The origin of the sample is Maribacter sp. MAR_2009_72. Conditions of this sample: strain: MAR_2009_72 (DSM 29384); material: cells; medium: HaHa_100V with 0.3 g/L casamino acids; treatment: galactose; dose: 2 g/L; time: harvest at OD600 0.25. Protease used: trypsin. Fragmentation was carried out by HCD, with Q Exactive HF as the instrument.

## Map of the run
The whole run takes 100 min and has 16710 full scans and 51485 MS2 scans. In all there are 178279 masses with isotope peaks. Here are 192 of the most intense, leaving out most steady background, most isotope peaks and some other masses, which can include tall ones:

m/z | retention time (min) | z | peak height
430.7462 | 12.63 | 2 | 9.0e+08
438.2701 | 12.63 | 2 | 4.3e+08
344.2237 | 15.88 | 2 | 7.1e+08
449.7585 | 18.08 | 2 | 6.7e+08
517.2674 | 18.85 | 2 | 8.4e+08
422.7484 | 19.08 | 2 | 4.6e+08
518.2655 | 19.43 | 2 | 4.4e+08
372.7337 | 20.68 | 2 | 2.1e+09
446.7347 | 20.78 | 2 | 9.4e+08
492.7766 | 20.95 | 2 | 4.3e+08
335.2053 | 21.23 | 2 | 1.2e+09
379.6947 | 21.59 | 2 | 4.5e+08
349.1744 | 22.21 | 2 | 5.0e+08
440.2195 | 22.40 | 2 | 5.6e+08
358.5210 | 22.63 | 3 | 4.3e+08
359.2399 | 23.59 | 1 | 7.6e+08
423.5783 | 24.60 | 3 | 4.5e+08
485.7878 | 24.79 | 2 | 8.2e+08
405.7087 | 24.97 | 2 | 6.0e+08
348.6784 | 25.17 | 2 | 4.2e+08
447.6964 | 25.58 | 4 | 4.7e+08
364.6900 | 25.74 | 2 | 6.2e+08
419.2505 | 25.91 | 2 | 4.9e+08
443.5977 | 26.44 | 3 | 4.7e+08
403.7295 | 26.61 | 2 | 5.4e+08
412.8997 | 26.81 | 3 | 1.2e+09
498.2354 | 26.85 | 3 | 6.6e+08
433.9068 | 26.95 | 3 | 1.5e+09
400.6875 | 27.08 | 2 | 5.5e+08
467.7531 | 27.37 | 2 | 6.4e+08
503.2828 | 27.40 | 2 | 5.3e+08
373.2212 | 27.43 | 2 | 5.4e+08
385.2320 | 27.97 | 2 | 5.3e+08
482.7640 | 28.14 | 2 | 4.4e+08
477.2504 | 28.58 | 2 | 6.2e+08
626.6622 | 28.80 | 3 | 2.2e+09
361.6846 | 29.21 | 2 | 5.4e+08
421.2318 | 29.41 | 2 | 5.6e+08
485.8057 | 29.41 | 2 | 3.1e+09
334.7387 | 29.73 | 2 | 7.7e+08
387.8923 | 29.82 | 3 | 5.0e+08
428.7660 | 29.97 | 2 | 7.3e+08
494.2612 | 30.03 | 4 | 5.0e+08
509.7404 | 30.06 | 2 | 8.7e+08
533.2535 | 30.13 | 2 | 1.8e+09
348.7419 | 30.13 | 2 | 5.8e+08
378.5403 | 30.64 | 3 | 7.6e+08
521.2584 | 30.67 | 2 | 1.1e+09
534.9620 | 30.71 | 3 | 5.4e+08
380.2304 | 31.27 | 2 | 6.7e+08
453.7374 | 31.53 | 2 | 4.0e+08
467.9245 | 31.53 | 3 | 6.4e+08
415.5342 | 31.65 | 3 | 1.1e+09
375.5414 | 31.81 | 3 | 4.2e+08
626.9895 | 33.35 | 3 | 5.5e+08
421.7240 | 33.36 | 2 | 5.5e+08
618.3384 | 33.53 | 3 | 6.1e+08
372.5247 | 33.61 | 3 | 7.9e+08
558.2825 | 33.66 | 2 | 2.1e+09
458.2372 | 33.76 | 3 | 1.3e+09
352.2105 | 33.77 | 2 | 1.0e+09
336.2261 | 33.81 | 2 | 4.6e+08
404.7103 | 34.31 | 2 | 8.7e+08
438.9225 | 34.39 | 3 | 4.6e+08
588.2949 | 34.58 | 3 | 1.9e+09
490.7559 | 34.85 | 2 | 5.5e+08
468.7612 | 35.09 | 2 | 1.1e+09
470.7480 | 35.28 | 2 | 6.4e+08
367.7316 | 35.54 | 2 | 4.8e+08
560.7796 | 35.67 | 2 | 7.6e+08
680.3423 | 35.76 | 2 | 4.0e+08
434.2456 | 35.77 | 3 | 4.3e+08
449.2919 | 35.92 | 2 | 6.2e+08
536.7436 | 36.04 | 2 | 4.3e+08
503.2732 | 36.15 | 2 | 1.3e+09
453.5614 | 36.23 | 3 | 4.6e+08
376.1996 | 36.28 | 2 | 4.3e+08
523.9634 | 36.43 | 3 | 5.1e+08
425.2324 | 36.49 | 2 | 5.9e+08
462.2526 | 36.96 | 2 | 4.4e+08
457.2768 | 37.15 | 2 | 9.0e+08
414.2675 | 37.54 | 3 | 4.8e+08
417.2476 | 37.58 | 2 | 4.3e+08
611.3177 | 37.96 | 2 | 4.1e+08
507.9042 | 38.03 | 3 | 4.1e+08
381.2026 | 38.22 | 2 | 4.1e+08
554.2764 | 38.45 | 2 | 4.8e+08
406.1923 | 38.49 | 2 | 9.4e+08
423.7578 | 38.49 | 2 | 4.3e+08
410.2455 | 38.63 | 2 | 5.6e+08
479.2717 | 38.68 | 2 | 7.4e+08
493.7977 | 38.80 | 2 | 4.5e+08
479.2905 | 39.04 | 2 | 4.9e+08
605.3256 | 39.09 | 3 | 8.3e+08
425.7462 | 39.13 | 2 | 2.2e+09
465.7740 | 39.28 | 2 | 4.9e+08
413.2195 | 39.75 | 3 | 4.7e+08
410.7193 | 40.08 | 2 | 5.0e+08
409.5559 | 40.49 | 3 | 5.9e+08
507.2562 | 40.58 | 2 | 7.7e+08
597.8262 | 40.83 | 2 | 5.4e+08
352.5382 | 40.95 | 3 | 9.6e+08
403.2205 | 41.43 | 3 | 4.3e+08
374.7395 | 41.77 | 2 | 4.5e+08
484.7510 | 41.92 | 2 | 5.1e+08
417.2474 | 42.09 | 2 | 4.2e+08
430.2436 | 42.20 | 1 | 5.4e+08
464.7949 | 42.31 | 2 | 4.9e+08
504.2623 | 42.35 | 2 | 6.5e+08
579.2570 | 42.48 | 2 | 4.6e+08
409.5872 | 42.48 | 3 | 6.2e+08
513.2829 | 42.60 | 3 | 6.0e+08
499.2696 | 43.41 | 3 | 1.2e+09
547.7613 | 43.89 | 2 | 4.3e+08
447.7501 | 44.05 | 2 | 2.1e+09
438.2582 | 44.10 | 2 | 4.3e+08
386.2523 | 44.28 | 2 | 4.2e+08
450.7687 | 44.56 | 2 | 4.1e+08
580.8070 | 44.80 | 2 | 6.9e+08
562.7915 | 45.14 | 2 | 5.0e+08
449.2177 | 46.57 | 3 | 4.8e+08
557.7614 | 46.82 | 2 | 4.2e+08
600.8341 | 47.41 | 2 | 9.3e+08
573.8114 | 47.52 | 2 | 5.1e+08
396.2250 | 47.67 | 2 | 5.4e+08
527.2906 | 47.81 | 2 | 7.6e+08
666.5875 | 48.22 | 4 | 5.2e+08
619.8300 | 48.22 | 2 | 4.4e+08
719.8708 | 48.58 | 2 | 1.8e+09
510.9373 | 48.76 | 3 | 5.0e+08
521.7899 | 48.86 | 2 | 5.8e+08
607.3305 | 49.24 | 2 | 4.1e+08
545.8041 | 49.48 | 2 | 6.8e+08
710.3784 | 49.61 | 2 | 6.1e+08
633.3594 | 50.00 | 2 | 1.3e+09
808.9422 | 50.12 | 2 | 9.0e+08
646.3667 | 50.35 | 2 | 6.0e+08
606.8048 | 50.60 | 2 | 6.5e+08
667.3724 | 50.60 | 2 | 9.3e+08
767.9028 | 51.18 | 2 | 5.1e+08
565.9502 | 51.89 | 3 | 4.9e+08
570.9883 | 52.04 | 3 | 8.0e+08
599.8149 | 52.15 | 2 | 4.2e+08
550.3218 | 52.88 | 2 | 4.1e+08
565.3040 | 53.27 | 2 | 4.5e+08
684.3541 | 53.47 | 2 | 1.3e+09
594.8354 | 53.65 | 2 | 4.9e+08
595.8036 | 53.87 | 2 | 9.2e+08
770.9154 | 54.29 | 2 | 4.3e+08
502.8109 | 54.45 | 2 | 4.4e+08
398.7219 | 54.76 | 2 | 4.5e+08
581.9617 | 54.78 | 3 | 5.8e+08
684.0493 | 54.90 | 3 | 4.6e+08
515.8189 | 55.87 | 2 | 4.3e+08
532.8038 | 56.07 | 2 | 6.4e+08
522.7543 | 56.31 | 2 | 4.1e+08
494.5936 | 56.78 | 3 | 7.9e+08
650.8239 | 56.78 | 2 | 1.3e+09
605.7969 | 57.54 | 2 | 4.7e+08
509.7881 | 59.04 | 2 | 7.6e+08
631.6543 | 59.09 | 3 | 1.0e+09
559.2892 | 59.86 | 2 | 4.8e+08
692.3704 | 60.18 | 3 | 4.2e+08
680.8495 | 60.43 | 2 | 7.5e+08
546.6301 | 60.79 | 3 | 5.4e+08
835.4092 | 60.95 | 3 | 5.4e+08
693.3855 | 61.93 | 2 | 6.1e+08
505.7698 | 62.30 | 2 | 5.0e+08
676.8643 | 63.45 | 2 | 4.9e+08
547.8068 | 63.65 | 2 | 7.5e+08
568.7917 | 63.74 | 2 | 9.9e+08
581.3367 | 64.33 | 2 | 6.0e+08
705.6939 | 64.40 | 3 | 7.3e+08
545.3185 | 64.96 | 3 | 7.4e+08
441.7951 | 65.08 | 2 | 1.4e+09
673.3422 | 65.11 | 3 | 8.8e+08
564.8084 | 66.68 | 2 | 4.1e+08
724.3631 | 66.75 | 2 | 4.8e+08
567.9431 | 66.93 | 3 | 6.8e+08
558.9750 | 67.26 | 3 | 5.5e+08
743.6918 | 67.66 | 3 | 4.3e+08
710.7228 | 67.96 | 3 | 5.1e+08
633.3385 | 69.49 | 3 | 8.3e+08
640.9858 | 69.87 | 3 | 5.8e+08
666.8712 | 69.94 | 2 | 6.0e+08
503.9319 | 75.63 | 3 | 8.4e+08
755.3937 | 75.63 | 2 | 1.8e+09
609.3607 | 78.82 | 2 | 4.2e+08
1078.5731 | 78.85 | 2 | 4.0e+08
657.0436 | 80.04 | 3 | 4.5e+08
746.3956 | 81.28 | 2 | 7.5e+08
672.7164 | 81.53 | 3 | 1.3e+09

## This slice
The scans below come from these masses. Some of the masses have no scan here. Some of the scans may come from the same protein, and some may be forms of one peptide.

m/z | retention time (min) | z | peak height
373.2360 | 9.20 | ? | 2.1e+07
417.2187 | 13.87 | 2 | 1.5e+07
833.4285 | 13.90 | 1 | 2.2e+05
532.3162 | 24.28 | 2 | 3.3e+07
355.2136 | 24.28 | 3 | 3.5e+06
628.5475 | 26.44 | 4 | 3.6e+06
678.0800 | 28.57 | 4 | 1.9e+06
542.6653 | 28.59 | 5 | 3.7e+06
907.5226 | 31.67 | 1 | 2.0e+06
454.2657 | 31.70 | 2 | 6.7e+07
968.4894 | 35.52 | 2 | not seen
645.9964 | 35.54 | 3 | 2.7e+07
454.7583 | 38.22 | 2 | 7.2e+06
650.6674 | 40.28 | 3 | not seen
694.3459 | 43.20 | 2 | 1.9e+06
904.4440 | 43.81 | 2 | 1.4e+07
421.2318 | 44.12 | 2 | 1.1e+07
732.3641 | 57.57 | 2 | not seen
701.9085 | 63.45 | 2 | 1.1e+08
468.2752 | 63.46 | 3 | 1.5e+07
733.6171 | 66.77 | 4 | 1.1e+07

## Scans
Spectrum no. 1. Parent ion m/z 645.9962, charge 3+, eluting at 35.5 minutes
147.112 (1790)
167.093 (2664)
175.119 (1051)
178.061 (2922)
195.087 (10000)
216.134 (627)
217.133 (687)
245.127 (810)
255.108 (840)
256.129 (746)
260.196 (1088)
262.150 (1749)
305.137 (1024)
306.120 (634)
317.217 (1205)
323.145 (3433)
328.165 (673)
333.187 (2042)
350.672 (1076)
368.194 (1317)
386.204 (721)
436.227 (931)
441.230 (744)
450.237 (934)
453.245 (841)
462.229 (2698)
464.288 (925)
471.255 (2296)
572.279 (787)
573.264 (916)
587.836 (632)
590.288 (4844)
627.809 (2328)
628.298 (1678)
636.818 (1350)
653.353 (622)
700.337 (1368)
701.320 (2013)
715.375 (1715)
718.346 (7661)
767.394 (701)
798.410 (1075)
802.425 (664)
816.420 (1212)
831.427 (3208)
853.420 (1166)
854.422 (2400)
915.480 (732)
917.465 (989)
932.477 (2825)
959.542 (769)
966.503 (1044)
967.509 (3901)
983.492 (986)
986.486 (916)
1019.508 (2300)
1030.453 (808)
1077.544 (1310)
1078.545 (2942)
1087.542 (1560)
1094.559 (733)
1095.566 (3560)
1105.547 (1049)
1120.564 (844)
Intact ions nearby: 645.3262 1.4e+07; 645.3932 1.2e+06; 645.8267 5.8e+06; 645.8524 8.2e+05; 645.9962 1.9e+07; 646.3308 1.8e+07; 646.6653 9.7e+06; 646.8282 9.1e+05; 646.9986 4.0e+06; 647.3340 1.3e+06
Peak assignments: 175.12 = y1 | 216.13 = b2 | 245.13 = y2-NH3 | 256.13 = internal-PSA | 262.15 = y2 | 333.19 = y3 | 350.67 = y6-H2O 2+ | 450.24 = b9-H2O 2+ | 453.25 = b5-H2O | 462.23 = y4 | 471.26 = b5 | 572.28 = y5-H2O | 573.26 = y5-NH3 | 590.29 = y5 | 700.34 = y6-H2O | 701.32 = y6-NH3 | 715.38 = b7 | 718.35 = y6 | 798.41 = b8-H2O | 816.42 = b8 | 831.43 = y7 | 917.47 = b9 | 932.48 = y8 | 986.49 = b10-H2O | 1019.51 = y9 | 1087.54 = b11-H2O | 1105.55 = b11 | 1120.56 = y10
Leading candidate: KSPSAPFTTSTLQQEASR
Confidence: secure, 99%
Probably co-isolated: GHQLSNGMFGIK/2 at m/z 644.83, with 147.11 = y1 | 195.09 = b2 | 260.20 = y2 | 317.22 = y3 | 323.15 = b3 | 436.23 = b4 | 464.29 = y4 | 853.42 = y8 | 966.50 = y9 | 1094.56 = y10

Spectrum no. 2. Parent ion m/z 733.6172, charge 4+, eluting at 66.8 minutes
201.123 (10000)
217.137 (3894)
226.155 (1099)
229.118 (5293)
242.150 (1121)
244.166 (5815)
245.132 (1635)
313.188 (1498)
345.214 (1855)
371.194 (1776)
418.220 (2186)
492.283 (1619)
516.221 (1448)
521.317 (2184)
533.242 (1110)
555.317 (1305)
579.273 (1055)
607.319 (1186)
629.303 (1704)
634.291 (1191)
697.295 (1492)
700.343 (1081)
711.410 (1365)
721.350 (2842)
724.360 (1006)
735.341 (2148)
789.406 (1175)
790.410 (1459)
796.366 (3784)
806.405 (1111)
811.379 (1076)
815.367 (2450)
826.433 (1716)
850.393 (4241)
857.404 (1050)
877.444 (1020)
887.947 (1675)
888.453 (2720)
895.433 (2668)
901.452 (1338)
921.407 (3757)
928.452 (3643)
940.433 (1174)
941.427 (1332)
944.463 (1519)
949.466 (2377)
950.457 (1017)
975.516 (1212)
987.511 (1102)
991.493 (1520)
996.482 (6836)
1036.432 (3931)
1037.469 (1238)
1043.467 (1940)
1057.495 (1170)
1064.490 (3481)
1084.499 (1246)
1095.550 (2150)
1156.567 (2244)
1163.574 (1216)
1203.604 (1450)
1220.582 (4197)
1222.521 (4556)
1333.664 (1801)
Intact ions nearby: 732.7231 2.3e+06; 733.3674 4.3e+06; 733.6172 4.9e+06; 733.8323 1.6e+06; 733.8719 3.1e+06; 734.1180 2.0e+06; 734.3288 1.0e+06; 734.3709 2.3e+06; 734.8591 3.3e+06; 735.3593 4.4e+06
Peak assignments: 201.12 = a2 | 226.16 = y2-H2O | 229.12 = b2 | 244.17 = y2 | 313.19 = internal-PSK | 345.21 = y3 | 371.19 = internal-GVDV | 492.28 = y4 | 555.32 = internal-PSKEL | 721.35 = y6 | 850.39 = y7 | 857.40 = b8 | 887.95 = y16 2+ | 888.45 = y16 2+ iso1 | 901.45 = y25 3+ | 928.45 = b9 | 944.46 = y26 3+ | 949.47 = y8 | 991.49 = b19 2+ | 1043.47 = b10 | 1064.49 = y9 | 1156.57 = b11 | 1163.57 = y10 | 1220.58 = y11 | 1333.66 = y12
Leading candidate: VESSFGHIADLPSKELGVDVENDFTPK with an M+1 precursor
Confidence: secure, 99%

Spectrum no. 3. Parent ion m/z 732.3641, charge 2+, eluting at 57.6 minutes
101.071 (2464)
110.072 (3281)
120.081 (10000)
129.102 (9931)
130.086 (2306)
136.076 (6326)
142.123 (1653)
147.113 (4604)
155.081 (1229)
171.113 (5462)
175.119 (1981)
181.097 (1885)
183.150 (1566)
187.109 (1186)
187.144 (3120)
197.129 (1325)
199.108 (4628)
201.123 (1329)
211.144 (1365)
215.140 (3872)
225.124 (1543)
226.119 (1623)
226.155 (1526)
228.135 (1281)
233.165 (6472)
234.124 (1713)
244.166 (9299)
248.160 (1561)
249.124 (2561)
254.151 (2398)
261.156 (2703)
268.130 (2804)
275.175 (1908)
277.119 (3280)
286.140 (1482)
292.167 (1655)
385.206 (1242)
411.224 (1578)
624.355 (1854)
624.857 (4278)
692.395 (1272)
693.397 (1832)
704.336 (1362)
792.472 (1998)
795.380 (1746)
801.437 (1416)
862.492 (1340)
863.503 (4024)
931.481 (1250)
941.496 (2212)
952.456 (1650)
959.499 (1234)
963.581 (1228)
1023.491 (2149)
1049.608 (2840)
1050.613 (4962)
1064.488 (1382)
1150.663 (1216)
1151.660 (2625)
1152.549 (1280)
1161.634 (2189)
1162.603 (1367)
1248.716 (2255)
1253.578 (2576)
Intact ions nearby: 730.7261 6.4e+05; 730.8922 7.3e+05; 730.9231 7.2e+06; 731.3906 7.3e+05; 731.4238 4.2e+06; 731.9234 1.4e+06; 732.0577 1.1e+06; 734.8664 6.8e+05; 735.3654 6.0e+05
Peak assignments: 120.08 = imm F | 129.10 = y1-H2O | 130.09 = y1-NH3 | 147.11 = y1 | 215.14 = a2 | 225.12 = b2-H2O | 226.16 = y2-H2O | 244.17 = y2 | 385.21 = internal-LGVD | 704.34 = y6-NH3 | 1064.49 = y9
Leading candidate: ELGVDVENDFTPK with an M+1 precursor
Confidence: uncertain, 55%

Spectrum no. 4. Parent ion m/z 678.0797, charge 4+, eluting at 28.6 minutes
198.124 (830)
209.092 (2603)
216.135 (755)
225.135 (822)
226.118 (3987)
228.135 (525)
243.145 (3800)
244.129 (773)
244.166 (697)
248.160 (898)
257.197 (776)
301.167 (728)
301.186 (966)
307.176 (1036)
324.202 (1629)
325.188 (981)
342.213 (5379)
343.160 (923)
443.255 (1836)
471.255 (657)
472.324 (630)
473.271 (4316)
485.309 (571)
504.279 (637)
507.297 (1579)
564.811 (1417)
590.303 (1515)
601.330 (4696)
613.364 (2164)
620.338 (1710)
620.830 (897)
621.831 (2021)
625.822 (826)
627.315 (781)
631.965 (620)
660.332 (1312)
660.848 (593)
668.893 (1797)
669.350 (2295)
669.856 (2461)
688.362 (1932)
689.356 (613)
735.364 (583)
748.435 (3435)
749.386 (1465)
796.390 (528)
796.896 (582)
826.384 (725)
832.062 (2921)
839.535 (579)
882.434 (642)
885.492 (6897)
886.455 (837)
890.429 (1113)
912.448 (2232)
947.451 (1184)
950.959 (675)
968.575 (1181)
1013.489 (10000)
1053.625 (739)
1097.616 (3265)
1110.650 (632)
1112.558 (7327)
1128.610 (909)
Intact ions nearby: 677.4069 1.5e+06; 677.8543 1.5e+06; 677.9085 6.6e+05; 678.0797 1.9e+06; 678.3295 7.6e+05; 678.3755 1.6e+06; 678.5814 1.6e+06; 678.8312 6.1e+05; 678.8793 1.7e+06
Peak assignments: 198.12 = b2-H2O | 216.14 = b2 | 244.13 = y4-NH3 2+ | 301.17 = y5 2+ | 504.28 = y4 | 601.33 = y5 | 631.97 = b18 3+ | 688.36 = y6 | 796.39 = b15 2+ | 796.90 = b15 2+ iso1 | 832.06 = y23 3+ | 886.46 = y16 2+ | 890.43 = b17 2+ | 912.45 = y8-H2O | 947.45 = b18 2+ | 950.96 = y17 2+
Leading candidate: SKGAQEAHEAIRPTDMGNQSPSLER
Confidence: probable, 90%
Probably co-isolated: KKEEQILALGPK/2 at m/z 677.41, with 244.17 = y2 | 257.20 = b2 | 301.19 = y3 | 485.31 = y5 | 839.54 = y8 | 968.58 = y9 | 1053.63 = b9 | 1097.62 = y10 | 1110.65 = b10

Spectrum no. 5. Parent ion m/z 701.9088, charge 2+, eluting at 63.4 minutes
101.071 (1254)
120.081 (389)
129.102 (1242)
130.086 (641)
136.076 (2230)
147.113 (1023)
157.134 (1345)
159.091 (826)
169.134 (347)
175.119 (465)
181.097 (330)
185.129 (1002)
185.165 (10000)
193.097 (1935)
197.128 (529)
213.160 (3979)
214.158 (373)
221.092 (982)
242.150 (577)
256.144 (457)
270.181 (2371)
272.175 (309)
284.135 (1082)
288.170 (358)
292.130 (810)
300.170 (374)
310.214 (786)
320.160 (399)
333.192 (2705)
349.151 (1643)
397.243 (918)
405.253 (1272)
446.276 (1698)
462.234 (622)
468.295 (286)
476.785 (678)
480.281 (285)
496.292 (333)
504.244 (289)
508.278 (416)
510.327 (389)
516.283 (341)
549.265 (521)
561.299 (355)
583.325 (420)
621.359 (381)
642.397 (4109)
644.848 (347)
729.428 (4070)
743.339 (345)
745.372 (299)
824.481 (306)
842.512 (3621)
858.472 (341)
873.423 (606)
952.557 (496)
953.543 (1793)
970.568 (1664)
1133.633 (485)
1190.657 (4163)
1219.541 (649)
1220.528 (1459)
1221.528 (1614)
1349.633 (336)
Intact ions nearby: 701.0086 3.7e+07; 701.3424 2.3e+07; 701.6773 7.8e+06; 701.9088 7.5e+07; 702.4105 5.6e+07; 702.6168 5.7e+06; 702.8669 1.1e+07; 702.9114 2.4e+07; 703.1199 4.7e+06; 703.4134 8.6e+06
Peak assignments: 101.07 = imm Q | 129.10 = y1-H2O | 130.09 = y1-NH3 | 136.08 = imm Y | 147.11 = y1 | 159.09 = imm W | 169.13 = internal-PV-CO | 185.17 = a2 | 193.10 = internal-GY-CO | 197.13 = internal-PV | 213.16 = b2 | 221.09 = internal-GY | 242.15 = internal-QL | 270.18 = b3 | 272.18 = internal-LW-CO | 292.13 = internal-YQ | 300.17 = internal-LW | 310.21 = internal-PVL | 320.16 = internal-VGY | 333.19 = y2 | 349.15 = internal-GYQ | 397.24 = internal-LSPV | 446.28 = y3 | 462.23 = internal-GYQL | 476.79 = y8-H2O 2+ | 496.29 = internal-PVLW | 561.30 = b5 | 642.40 = y5 | 729.43 = y6 | 842.51 = y7 | 858.47 = b8 | 952.56 = y8-H2O | 953.54 = y8-NH3 | 970.57 = y8 | 1133.63 = y9 | 1190.66 = y10
Leading candidate: LVGYQLSPVLWK
Confidence: secure, 99%

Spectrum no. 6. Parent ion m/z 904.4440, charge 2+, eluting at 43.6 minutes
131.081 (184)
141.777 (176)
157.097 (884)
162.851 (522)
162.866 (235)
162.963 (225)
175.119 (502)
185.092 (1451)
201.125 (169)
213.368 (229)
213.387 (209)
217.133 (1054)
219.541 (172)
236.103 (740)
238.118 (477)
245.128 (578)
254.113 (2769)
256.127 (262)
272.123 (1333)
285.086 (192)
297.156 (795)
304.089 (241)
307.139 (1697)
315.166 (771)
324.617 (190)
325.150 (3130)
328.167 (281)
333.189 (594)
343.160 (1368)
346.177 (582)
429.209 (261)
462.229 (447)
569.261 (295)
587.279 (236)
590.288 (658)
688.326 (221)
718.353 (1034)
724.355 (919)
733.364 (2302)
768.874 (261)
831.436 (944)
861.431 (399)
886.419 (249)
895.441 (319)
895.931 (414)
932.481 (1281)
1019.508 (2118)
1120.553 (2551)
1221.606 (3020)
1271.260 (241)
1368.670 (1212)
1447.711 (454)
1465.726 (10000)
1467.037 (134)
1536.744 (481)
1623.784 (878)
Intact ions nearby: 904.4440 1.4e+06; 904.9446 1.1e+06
Against scan 1, this peptide measures about 128.09 Da lighter. Shared peaks include scan 1's y3, y4, y5, y6, y7, y8, y9 and y10. Shifted by that mass: scan 1's b5 to 343.16 (b4 here), b7 to 587.28 (b6 here), b8 to 688.33 (b7 here).
Peak assignments: 157.10 = a2 | 175.12 = y1 | 185.09 = b2 | 238.12 = internal-PSA-H2O | 245.13 = y2-NH3 | 254.11 = b3-H2O | 256.13 = internal-PSA | 272.12 = b3 | 315.17 = a4 | 325.15 = b4-H2O | 328.17 = internal-PFT-H2O | 333.19 = y3 | 343.16 = b4 | 346.18 = internal-PFT | 462.23 = y4 | 569.26 = b6-H2O | 587.28 = b6 | 590.29 = y5 | 688.33 = b7 | 718.35 = y6 | 724.36 = y13-H2O 2+ | 733.36 = y13 2+ | 768.87 = y14 2+ | 831.44 = y7 | 895.44 = prec-H2O 2+ | 895.93 = prec-NH3 2+ | 932.48 = y8 | 1019.51 = y9 | 1120.55 = y10 | 1221.61 = y11 | 1368.67 = y12 | 1447.71 = y13-H2O | 1465.73 = y13 | 1536.74 = y14 | 1623.78 = y15
Leading candidate: SPSAPFTTSTLQQEASR
Confidence: secure, 99%

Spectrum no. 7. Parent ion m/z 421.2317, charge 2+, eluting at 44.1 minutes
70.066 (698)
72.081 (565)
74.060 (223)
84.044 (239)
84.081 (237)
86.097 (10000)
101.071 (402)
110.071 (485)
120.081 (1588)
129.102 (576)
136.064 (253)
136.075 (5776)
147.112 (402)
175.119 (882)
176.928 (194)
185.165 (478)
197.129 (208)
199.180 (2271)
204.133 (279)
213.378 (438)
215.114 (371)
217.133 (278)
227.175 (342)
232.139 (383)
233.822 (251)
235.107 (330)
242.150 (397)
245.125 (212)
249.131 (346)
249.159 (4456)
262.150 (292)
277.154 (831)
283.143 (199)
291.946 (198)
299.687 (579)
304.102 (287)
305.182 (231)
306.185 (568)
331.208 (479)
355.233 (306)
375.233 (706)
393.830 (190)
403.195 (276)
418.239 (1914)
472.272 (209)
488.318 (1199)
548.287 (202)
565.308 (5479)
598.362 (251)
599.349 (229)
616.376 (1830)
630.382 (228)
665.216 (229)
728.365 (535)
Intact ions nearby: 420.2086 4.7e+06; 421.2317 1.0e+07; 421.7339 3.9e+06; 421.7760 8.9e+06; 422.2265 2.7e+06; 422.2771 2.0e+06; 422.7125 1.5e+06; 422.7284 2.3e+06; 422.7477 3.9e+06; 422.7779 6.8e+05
Peak assignments: 72.08 = imm V | 86.10 = imm L/I | 120.08 = imm F | 136.08 = imm Y | 175.12 = y1 | 215.11 = y2-NH3 | 232.14 = y2 | 235.11 = internal-FS | 249.16 = a2 | 277.15 = b2 | 331.21 = y3 | 418.24 = y4 | 565.31 = y5 | 728.37 = y6
Leading candidate: LYFSVGR
Confidence: secure, 99%
Probably co-isolated: ILQILSR/2 at m/z 421.78, with 227.18 = b2 | 262.15 = y2 | 355.23 = b3 | 375.23 = y3 | 488.32 = y4 | 616.38 = y5

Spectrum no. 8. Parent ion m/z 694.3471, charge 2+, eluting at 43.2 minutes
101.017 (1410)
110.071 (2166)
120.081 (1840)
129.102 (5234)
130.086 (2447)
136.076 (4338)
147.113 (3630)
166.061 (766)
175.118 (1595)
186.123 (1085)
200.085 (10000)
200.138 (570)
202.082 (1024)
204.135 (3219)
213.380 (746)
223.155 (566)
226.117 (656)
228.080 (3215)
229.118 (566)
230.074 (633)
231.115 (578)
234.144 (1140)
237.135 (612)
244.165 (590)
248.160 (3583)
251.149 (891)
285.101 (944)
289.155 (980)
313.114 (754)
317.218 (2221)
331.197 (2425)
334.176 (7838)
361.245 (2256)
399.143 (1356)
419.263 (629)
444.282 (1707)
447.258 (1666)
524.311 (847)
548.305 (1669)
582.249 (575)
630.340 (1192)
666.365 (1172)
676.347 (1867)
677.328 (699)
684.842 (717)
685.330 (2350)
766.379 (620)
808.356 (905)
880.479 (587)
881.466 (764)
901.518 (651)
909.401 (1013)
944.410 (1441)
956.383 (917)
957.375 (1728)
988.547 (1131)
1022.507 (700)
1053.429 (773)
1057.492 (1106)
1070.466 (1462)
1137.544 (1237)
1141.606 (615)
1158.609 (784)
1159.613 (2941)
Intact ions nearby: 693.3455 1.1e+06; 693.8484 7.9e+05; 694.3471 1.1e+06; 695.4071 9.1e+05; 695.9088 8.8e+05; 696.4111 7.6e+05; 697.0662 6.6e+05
Peak assignments: 110.07 = imm H | 120.08 = imm F | 129.10 = y1-H2O | 130.09 = y1-NH3 | 147.11 = y1 | 234.14 = y2 | 331.20 = y3 | 444.28 = y4 | 630.34 = y6 | 880.48 = y8 | 944.41 = b9 | 1057.49 = b10
Leading candidate: ESSFGHIADLPSK
Confidence: secure, 99%

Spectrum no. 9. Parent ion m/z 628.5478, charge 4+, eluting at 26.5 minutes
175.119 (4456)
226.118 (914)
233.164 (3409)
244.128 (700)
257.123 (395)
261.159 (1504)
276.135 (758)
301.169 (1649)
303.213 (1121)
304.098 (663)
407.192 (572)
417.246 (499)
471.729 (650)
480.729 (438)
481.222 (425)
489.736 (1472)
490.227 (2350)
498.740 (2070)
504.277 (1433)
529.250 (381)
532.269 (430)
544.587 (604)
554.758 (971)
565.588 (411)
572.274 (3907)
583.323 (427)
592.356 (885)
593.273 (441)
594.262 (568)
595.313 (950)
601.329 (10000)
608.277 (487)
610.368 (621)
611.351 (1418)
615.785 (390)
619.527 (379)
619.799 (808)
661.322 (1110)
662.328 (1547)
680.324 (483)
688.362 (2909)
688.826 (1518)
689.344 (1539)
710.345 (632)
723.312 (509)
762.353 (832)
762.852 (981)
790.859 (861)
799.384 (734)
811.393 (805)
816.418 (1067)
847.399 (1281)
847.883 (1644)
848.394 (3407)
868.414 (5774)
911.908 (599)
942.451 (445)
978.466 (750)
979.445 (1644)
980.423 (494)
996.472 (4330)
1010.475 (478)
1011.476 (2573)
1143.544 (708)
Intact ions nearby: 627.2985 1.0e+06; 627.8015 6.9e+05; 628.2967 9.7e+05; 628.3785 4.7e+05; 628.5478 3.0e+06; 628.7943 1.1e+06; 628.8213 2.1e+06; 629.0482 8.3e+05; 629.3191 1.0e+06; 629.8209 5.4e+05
Peak assignments: 175.12 = y1 | 244.13 = y4-NH3 2+ | 257.12 = b3 | 301.17 = y5 2+ | 417.25 = y3 | 504.28 = y4 | 532.27 = b10 2+ | 565.59 = b16 3+ | 572.27 = b11-NH3 2+ | 583.32 = y5-H2O | 594.26 = b6 | 601.33 = y5 | 608.28 = b17 3+ | 680.32 = b13-NH3 2+ | 688.36 = y6 | 688.83 = b13 2+ | 723.31 = b7 | 762.35 = b14 2+ | 762.85 = b14 2+ iso1 | 790.86 = b15 2+ | 799.38 = y7-NH3 | 816.42 = y7 | 847.88 = b16 2+ | 911.91 = b17 2+ | 1143.54 = b11-NH3
Leading candidate: GAQEAHEAIRPTDM[Oxidation]GNQSPSLER with an M+1 precursor
Confidence: secure, 99%

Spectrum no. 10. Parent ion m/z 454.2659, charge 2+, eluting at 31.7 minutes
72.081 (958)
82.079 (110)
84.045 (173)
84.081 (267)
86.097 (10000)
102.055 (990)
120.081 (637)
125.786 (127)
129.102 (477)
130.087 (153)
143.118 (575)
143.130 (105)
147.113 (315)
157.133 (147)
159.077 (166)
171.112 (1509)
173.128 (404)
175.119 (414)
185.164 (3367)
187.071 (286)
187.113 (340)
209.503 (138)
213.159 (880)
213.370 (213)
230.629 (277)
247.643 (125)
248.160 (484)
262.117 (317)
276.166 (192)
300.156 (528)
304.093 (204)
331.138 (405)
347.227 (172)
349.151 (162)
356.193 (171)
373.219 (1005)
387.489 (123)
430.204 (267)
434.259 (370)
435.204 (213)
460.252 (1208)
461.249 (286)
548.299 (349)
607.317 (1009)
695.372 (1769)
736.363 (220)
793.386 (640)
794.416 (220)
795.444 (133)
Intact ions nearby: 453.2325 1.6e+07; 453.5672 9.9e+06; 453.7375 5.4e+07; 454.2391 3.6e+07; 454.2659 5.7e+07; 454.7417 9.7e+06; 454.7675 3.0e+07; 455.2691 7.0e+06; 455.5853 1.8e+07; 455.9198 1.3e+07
Peak assignments: 72.08 = imm V | 84.08 = imm K-NH3 | 86.10 = imm L/I | 120.08 = imm F | 129.10 = y1-H2O | 130.09 = y1-NH3 | 147.11 = y1 | 185.16 = a2 | 213.16 = b2 | 248.16 = y2 | 262.12 = internal-FN | 331.14 = internal-FNS-H2O | 347.23 = y3 | 349.15 = internal-FNS | 434.26 = y4 | 548.30 = y5 | 695.37 = y6
Leading candidate: IVFNSVTK
Confidence: secure, 99%
Probably co-isolated: LGEFSPTR/2 at m/z 453.74, with 171.11 = b2 | 175.12 = y1 | 276.17 = y2 | 300.16 = b3 | 373.22 = y3 | 460.25 = y4 | 607.32 = y5 | 736.36 = y6 | 793.39 = y7

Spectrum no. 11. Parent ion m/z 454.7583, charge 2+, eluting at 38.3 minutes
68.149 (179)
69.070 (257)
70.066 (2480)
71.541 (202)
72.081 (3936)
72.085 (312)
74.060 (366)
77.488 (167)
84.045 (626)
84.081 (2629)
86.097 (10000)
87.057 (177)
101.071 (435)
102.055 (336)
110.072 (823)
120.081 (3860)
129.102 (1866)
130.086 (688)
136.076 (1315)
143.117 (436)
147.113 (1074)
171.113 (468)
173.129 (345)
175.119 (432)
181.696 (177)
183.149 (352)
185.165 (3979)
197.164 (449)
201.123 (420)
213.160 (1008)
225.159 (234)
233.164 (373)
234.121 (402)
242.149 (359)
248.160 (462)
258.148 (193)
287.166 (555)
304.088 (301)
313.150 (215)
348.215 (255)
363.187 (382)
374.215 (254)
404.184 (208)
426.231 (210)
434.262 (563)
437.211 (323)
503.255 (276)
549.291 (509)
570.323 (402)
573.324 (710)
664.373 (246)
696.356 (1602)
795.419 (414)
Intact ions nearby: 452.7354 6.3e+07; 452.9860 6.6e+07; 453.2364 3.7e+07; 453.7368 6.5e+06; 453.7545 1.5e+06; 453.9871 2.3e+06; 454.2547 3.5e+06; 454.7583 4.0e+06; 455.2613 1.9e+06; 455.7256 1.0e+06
Compared with scan 10, the neutral mass is about 0.98 Da heavier. Shared peaks include scan 10's b2, y1, y2 and y4. Shifted by that mass: that scan's y5 to 549.29, y6 to 696.36.
Peak assignments: 72.08 = imm V | 74.06 = imm T | 84.08 = imm K-NH3 | 86.10 = imm L/I | 120.08 = imm F | 129.10 = y1-H2O | 130.09 = y1-NH3 | 147.11 = y1 | 173.13 = internal-VT-CO | 185.17 = a2 | 201.12 = internal-VT | 213.16 = b2 | 248.16 = y2 | 434.26 = y4 | 549.29 = y5 | 696.36 = y6 | 795.42 = y7
Leading candidate: IVFN[Deamidated]SVTK
Confidence: secure, 99%

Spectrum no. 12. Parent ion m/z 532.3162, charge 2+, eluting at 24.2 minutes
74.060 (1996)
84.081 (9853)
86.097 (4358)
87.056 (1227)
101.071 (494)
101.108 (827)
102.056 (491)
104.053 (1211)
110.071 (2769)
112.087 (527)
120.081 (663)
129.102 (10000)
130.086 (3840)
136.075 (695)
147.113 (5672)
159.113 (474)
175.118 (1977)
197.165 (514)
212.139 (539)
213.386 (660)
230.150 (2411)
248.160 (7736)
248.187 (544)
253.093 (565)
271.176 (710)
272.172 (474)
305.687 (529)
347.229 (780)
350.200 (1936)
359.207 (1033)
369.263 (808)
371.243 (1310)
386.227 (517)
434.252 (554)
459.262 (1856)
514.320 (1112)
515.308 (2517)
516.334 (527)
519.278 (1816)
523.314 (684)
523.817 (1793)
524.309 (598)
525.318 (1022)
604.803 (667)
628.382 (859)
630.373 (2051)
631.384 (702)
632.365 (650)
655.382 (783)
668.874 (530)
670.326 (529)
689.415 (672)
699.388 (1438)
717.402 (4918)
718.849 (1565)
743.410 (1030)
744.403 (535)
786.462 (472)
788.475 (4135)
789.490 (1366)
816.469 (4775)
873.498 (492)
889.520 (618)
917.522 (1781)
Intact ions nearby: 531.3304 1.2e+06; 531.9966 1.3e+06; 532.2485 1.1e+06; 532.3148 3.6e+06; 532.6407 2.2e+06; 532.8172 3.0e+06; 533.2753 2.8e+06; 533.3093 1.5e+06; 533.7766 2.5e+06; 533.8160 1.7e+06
Compared with scan 10, this peptide measures about 156.10 Da heavier. Shared peaks include scan 10's y1, y2 and y3. Shifted by that mass: scan 10's b2 to 369.26 (b3 here).
Peak assignments: 74.06 = imm T | 84.08 = imm K-NH3 | 86.10 = imm L/I | 87.06 = imm N | 101.11 = imm K | 112.09 = imm R-NH3 | 120.08 = imm F | 129.10 = y1-H2O | 130.09 = y1-NH3 | 147.11 = y1 | 230.15 = y2-H2O | 248.16 = y2 | 347.23 = y3 | 350.20 = b6-H2O 2+ | 359.21 = b6 2+ | 369.26 = b3 | 459.26 = b8 2+ | 516.33 = b4 | 523.31 = prec-H2O 2+ | 630.37 = b5 | 699.39 = b6-H2O | 717.40 = b6 | 788.48 = a7 | 816.47 = b7 | 889.52 = y8-H2O | 917.52 = b8
Leading candidate: RIVFNSVTK
Confidence: secure, 99%

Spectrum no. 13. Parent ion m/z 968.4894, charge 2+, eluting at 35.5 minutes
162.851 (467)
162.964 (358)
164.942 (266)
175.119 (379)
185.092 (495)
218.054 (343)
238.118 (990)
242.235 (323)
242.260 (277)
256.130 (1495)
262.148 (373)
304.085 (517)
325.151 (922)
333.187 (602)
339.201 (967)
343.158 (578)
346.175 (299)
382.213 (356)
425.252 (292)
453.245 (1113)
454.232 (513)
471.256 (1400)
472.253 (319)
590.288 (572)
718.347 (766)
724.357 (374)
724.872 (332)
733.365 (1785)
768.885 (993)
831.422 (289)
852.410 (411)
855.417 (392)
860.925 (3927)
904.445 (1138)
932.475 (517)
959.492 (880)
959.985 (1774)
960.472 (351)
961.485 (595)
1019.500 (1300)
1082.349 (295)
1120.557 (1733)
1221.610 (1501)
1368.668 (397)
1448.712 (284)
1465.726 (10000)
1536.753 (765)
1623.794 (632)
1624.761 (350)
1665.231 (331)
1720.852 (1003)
Same neutral mass as scan 1, in a different charge state and at about the same time. Recurring here: scan 1's y2, y3, y5, y6, y7, y8, y9 and y10.
Peak assignments: 175.12 = y1 | 185.09 = internal-SP | 238.12 = internal-PSA-H2O | 256.13 = internal-PSA | 262.15 = y2 | 333.19 = y3 | 343.16 = internal-SPSA | 346.18 = internal-PFT | 382.21 = b4-H2O | 453.25 = b5-H2O | 454.23 = b5-NH3 | 471.26 = b5 | 590.29 = y5 | 718.35 = y6 | 724.36 = y13-H2O 2+ | 733.37 = y13 2+ | 768.89 = y14 2+ | 831.42 = y7 | 852.41 = y16-NH3 2+ | 860.93 = y16 2+ | 904.45 = y17 2+ | 932.48 = y8 | 959.49 = prec-H2O 2+ | 959.99 = prec-NH3 2+ | 1019.50 = y9 | 1120.56 = y10 | 1221.61 = y11 | 1368.67 = y12 | 1448.71 = y13-NH3 | 1465.73 = y13 | 1536.75 = y14 | 1623.79 = y15 | 1720.85 = y16
Leading candidate: KSPSAPFTTSTLQQEASR
Confidence: secure, 99%

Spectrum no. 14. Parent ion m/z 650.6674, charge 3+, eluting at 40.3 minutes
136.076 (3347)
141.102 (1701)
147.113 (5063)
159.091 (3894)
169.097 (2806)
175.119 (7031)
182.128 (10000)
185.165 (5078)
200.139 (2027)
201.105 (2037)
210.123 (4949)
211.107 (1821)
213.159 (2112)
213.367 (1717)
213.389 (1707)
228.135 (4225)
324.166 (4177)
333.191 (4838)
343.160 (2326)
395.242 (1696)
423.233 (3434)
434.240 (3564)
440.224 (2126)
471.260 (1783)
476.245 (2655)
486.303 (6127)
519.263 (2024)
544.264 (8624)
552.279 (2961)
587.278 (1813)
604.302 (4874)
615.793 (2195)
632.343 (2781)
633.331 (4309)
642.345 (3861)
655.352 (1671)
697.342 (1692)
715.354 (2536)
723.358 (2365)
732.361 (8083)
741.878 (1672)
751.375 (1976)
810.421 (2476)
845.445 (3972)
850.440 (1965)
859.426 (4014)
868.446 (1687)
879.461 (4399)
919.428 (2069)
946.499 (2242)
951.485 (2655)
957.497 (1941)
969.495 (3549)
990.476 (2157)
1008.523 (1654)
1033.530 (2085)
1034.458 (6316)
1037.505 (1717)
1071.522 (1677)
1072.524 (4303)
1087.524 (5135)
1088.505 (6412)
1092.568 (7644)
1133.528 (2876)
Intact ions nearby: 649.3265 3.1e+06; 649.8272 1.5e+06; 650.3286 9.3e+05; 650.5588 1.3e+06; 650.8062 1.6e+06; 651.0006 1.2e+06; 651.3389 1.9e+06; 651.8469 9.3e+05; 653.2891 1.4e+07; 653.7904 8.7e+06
Compared with scan 1, this peptide measures about 14.01 Da heavier. The peaks in common include that scan's b5, y1 and y3. Moved by the same mass: that scan's y4 to 476.25, y5 to 604.30, y6 to 732.36, y7 to 845.45, y8 to 946.50.
Peak assignments: 175.12 = y1 | 333.19 = y3 | 343.16 = internal-QE[Methyl]A | 423.23 = y7 2+ | 471.26 = b5 | 476.25 = y4 | 544.26 = b11-H2O 2+ | 587.28 = y5-NH3 | 604.30 = y5 | 732.36 = y6 | 810.42 = y15-H2O 2+ | 845.45 = y7 | 859.43 = y16-NH3 2+ | 946.50 = y8 | 1033.53 = y9 | 1087.52 = b11-H2O | 1088.51 = b11-NH3
Leading candidate: KSPSAPFTTSTLQQE[Methyl]ASR
Confidence: probable, 90%

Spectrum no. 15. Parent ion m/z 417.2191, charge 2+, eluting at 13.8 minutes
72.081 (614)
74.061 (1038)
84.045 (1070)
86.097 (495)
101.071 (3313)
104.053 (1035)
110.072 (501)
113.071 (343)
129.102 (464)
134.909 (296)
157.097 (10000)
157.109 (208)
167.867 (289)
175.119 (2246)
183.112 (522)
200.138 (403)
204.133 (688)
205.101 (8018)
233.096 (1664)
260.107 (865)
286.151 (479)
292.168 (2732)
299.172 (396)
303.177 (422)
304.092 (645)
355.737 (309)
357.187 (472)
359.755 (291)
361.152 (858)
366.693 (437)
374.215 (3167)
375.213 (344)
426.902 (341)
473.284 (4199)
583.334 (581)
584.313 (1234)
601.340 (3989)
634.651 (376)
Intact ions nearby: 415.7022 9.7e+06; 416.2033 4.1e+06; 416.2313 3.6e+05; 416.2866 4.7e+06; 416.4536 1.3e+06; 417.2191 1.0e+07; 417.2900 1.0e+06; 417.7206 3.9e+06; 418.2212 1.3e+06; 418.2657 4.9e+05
Peak assignments: 72.08 = imm V | 74.06 = a1 | 84.05 = imm Q-NH3 | 101.07 = imm Q | 104.05 = imm M | 157.11 = y1-H2O | 175.12 = y1 | 205.10 = a2 | 233.10 = b2 | 260.11 = internal-MQ | 286.15 = y2-NH3 | 299.17 = internal-QVA | 303.18 = y2 | 357.19 = y3-NH3 | 361.15 = b3 | 366.69 = y6 2+ | 374.22 = y3 | 473.28 = y4 | 584.31 = y5-NH3 | 601.34 = y5
Leading candidate: TMQVAQR
Confidence: secure, 99%

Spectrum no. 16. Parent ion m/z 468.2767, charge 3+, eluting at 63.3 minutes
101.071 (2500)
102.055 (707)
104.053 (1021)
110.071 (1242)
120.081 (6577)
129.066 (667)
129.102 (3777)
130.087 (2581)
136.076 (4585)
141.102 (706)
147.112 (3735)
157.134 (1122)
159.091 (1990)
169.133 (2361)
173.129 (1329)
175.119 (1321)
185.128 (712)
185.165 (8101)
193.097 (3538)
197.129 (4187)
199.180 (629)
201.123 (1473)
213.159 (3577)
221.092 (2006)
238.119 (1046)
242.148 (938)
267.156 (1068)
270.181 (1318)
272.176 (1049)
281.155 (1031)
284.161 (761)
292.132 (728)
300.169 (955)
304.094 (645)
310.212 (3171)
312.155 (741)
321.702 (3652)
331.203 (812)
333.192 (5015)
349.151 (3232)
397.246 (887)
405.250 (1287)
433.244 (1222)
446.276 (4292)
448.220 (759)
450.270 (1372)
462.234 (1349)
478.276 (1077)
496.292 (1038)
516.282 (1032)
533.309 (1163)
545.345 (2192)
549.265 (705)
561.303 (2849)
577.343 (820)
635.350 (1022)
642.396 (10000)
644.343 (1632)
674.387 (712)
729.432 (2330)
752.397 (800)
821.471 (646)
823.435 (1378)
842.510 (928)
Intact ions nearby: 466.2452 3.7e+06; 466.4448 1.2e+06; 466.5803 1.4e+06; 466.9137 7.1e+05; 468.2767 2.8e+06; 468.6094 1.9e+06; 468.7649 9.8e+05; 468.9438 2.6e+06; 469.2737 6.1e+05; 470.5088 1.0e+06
Same neutral mass as scan 5, at another charge and at about the same time. Recurring here: scan 5's b3, b5, y1, y2, y3, y5, y6 and y7.
Peak assignments: 101.07 = imm Q | 129.10 = y1-H2O | 130.09 = y1-NH3 | 136.08 = imm Y | 147.11 = y1 | 159.09 = imm W | 169.13 = internal-PV-CO | 173.13 = internal-LS-CO | 185.17 = a2 | 193.10 = internal-GY-CO | 197.13 = internal-PV | 201.12 = internal-LS | 213.16 = b2 | 221.09 = internal-GY | 242.15 = internal-QL | 270.18 = b3 | 272.18 = internal-LW-CO | 284.16 = internal-SPV | 292.13 = internal-YQ | 300.17 = internal-LW | 310.21 = internal-PVL | 321.70 = y5 2+ | 333.19 = y2 | 349.15 = internal-GYQ | 397.25 = internal-LSPV | 405.25 = a4 | 433.24 = b4 | 446.28 = y3 | 448.22 = internal-VGYQ | 462.23 = internal-GYQL | 496.29 = internal-PVLW | 533.31 = a5 | 545.35 = y4 | 561.30 = b5 | 642.40 = y5 | 674.39 = b6 | 729.43 = y6 | 842.51 = y7
Leading candidate: LVGYQLSPVLWK
Confidence: secure, 99%

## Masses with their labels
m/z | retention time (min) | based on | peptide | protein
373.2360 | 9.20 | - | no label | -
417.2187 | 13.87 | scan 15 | TMQVAQR | topA
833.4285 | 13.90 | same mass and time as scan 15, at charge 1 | TMQVAQR | topA
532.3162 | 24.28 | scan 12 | RIVFNSVTK | topA
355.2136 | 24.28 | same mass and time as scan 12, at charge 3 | RIVFNSVTK | topA
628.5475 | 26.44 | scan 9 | GAQEAHEAIRPTDM[Oxidation]GNQSPSLER with an M+1 precursor | topA
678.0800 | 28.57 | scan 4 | SKGAQEAHEAIRPTDMGNQSPSLER | topA
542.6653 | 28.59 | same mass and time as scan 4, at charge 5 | SKGAQEAHEAIRPTDMGNQSPSLER | topA
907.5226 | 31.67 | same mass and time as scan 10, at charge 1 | IVFNSVTK | topA
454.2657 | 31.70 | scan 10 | IVFNSVTK | topA
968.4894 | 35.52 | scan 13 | KSPSAPFTTSTLQQEASR | topA
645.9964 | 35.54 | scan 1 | KSPSAPFTTSTLQQEASR | topA
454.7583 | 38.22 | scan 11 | IVFN[Deamidated]SVTK | topA
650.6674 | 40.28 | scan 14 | KSPSAPFTTSTLQQE[Methyl]ASR | topA
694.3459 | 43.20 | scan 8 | ESSFGHIADLPSK | topA
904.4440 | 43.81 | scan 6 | SPSAPFTTSTLQQEASR | topA
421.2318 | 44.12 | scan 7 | LYFSVGR | topA
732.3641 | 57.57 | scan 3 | ELGVDVENDFTPK with an M+1 precursor (uncertain) | topA, if the peptide is right
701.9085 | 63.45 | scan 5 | LVGYQLSPVLWK | topA
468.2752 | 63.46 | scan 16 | LVGYQLSPVLWK | topA
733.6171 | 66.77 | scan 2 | VESSFGHIADLPSKELGVDVENDFTPK with an M+1 precursor | topA

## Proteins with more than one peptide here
- Scans 1, 2, 4, 5, 6, 7, 8, 9, 10, 11, 12, 13, 14, 15 and 16: 11 peptides of DNA topoisomerase 1 (topA, A0A1H4JXZ1, Maribacter dokdonensis). These scans cover residues 27-53, 107-115, 145-156, 243-260, 262-275 and 322-346 of its 829 residues. Scan 3 may belong here too.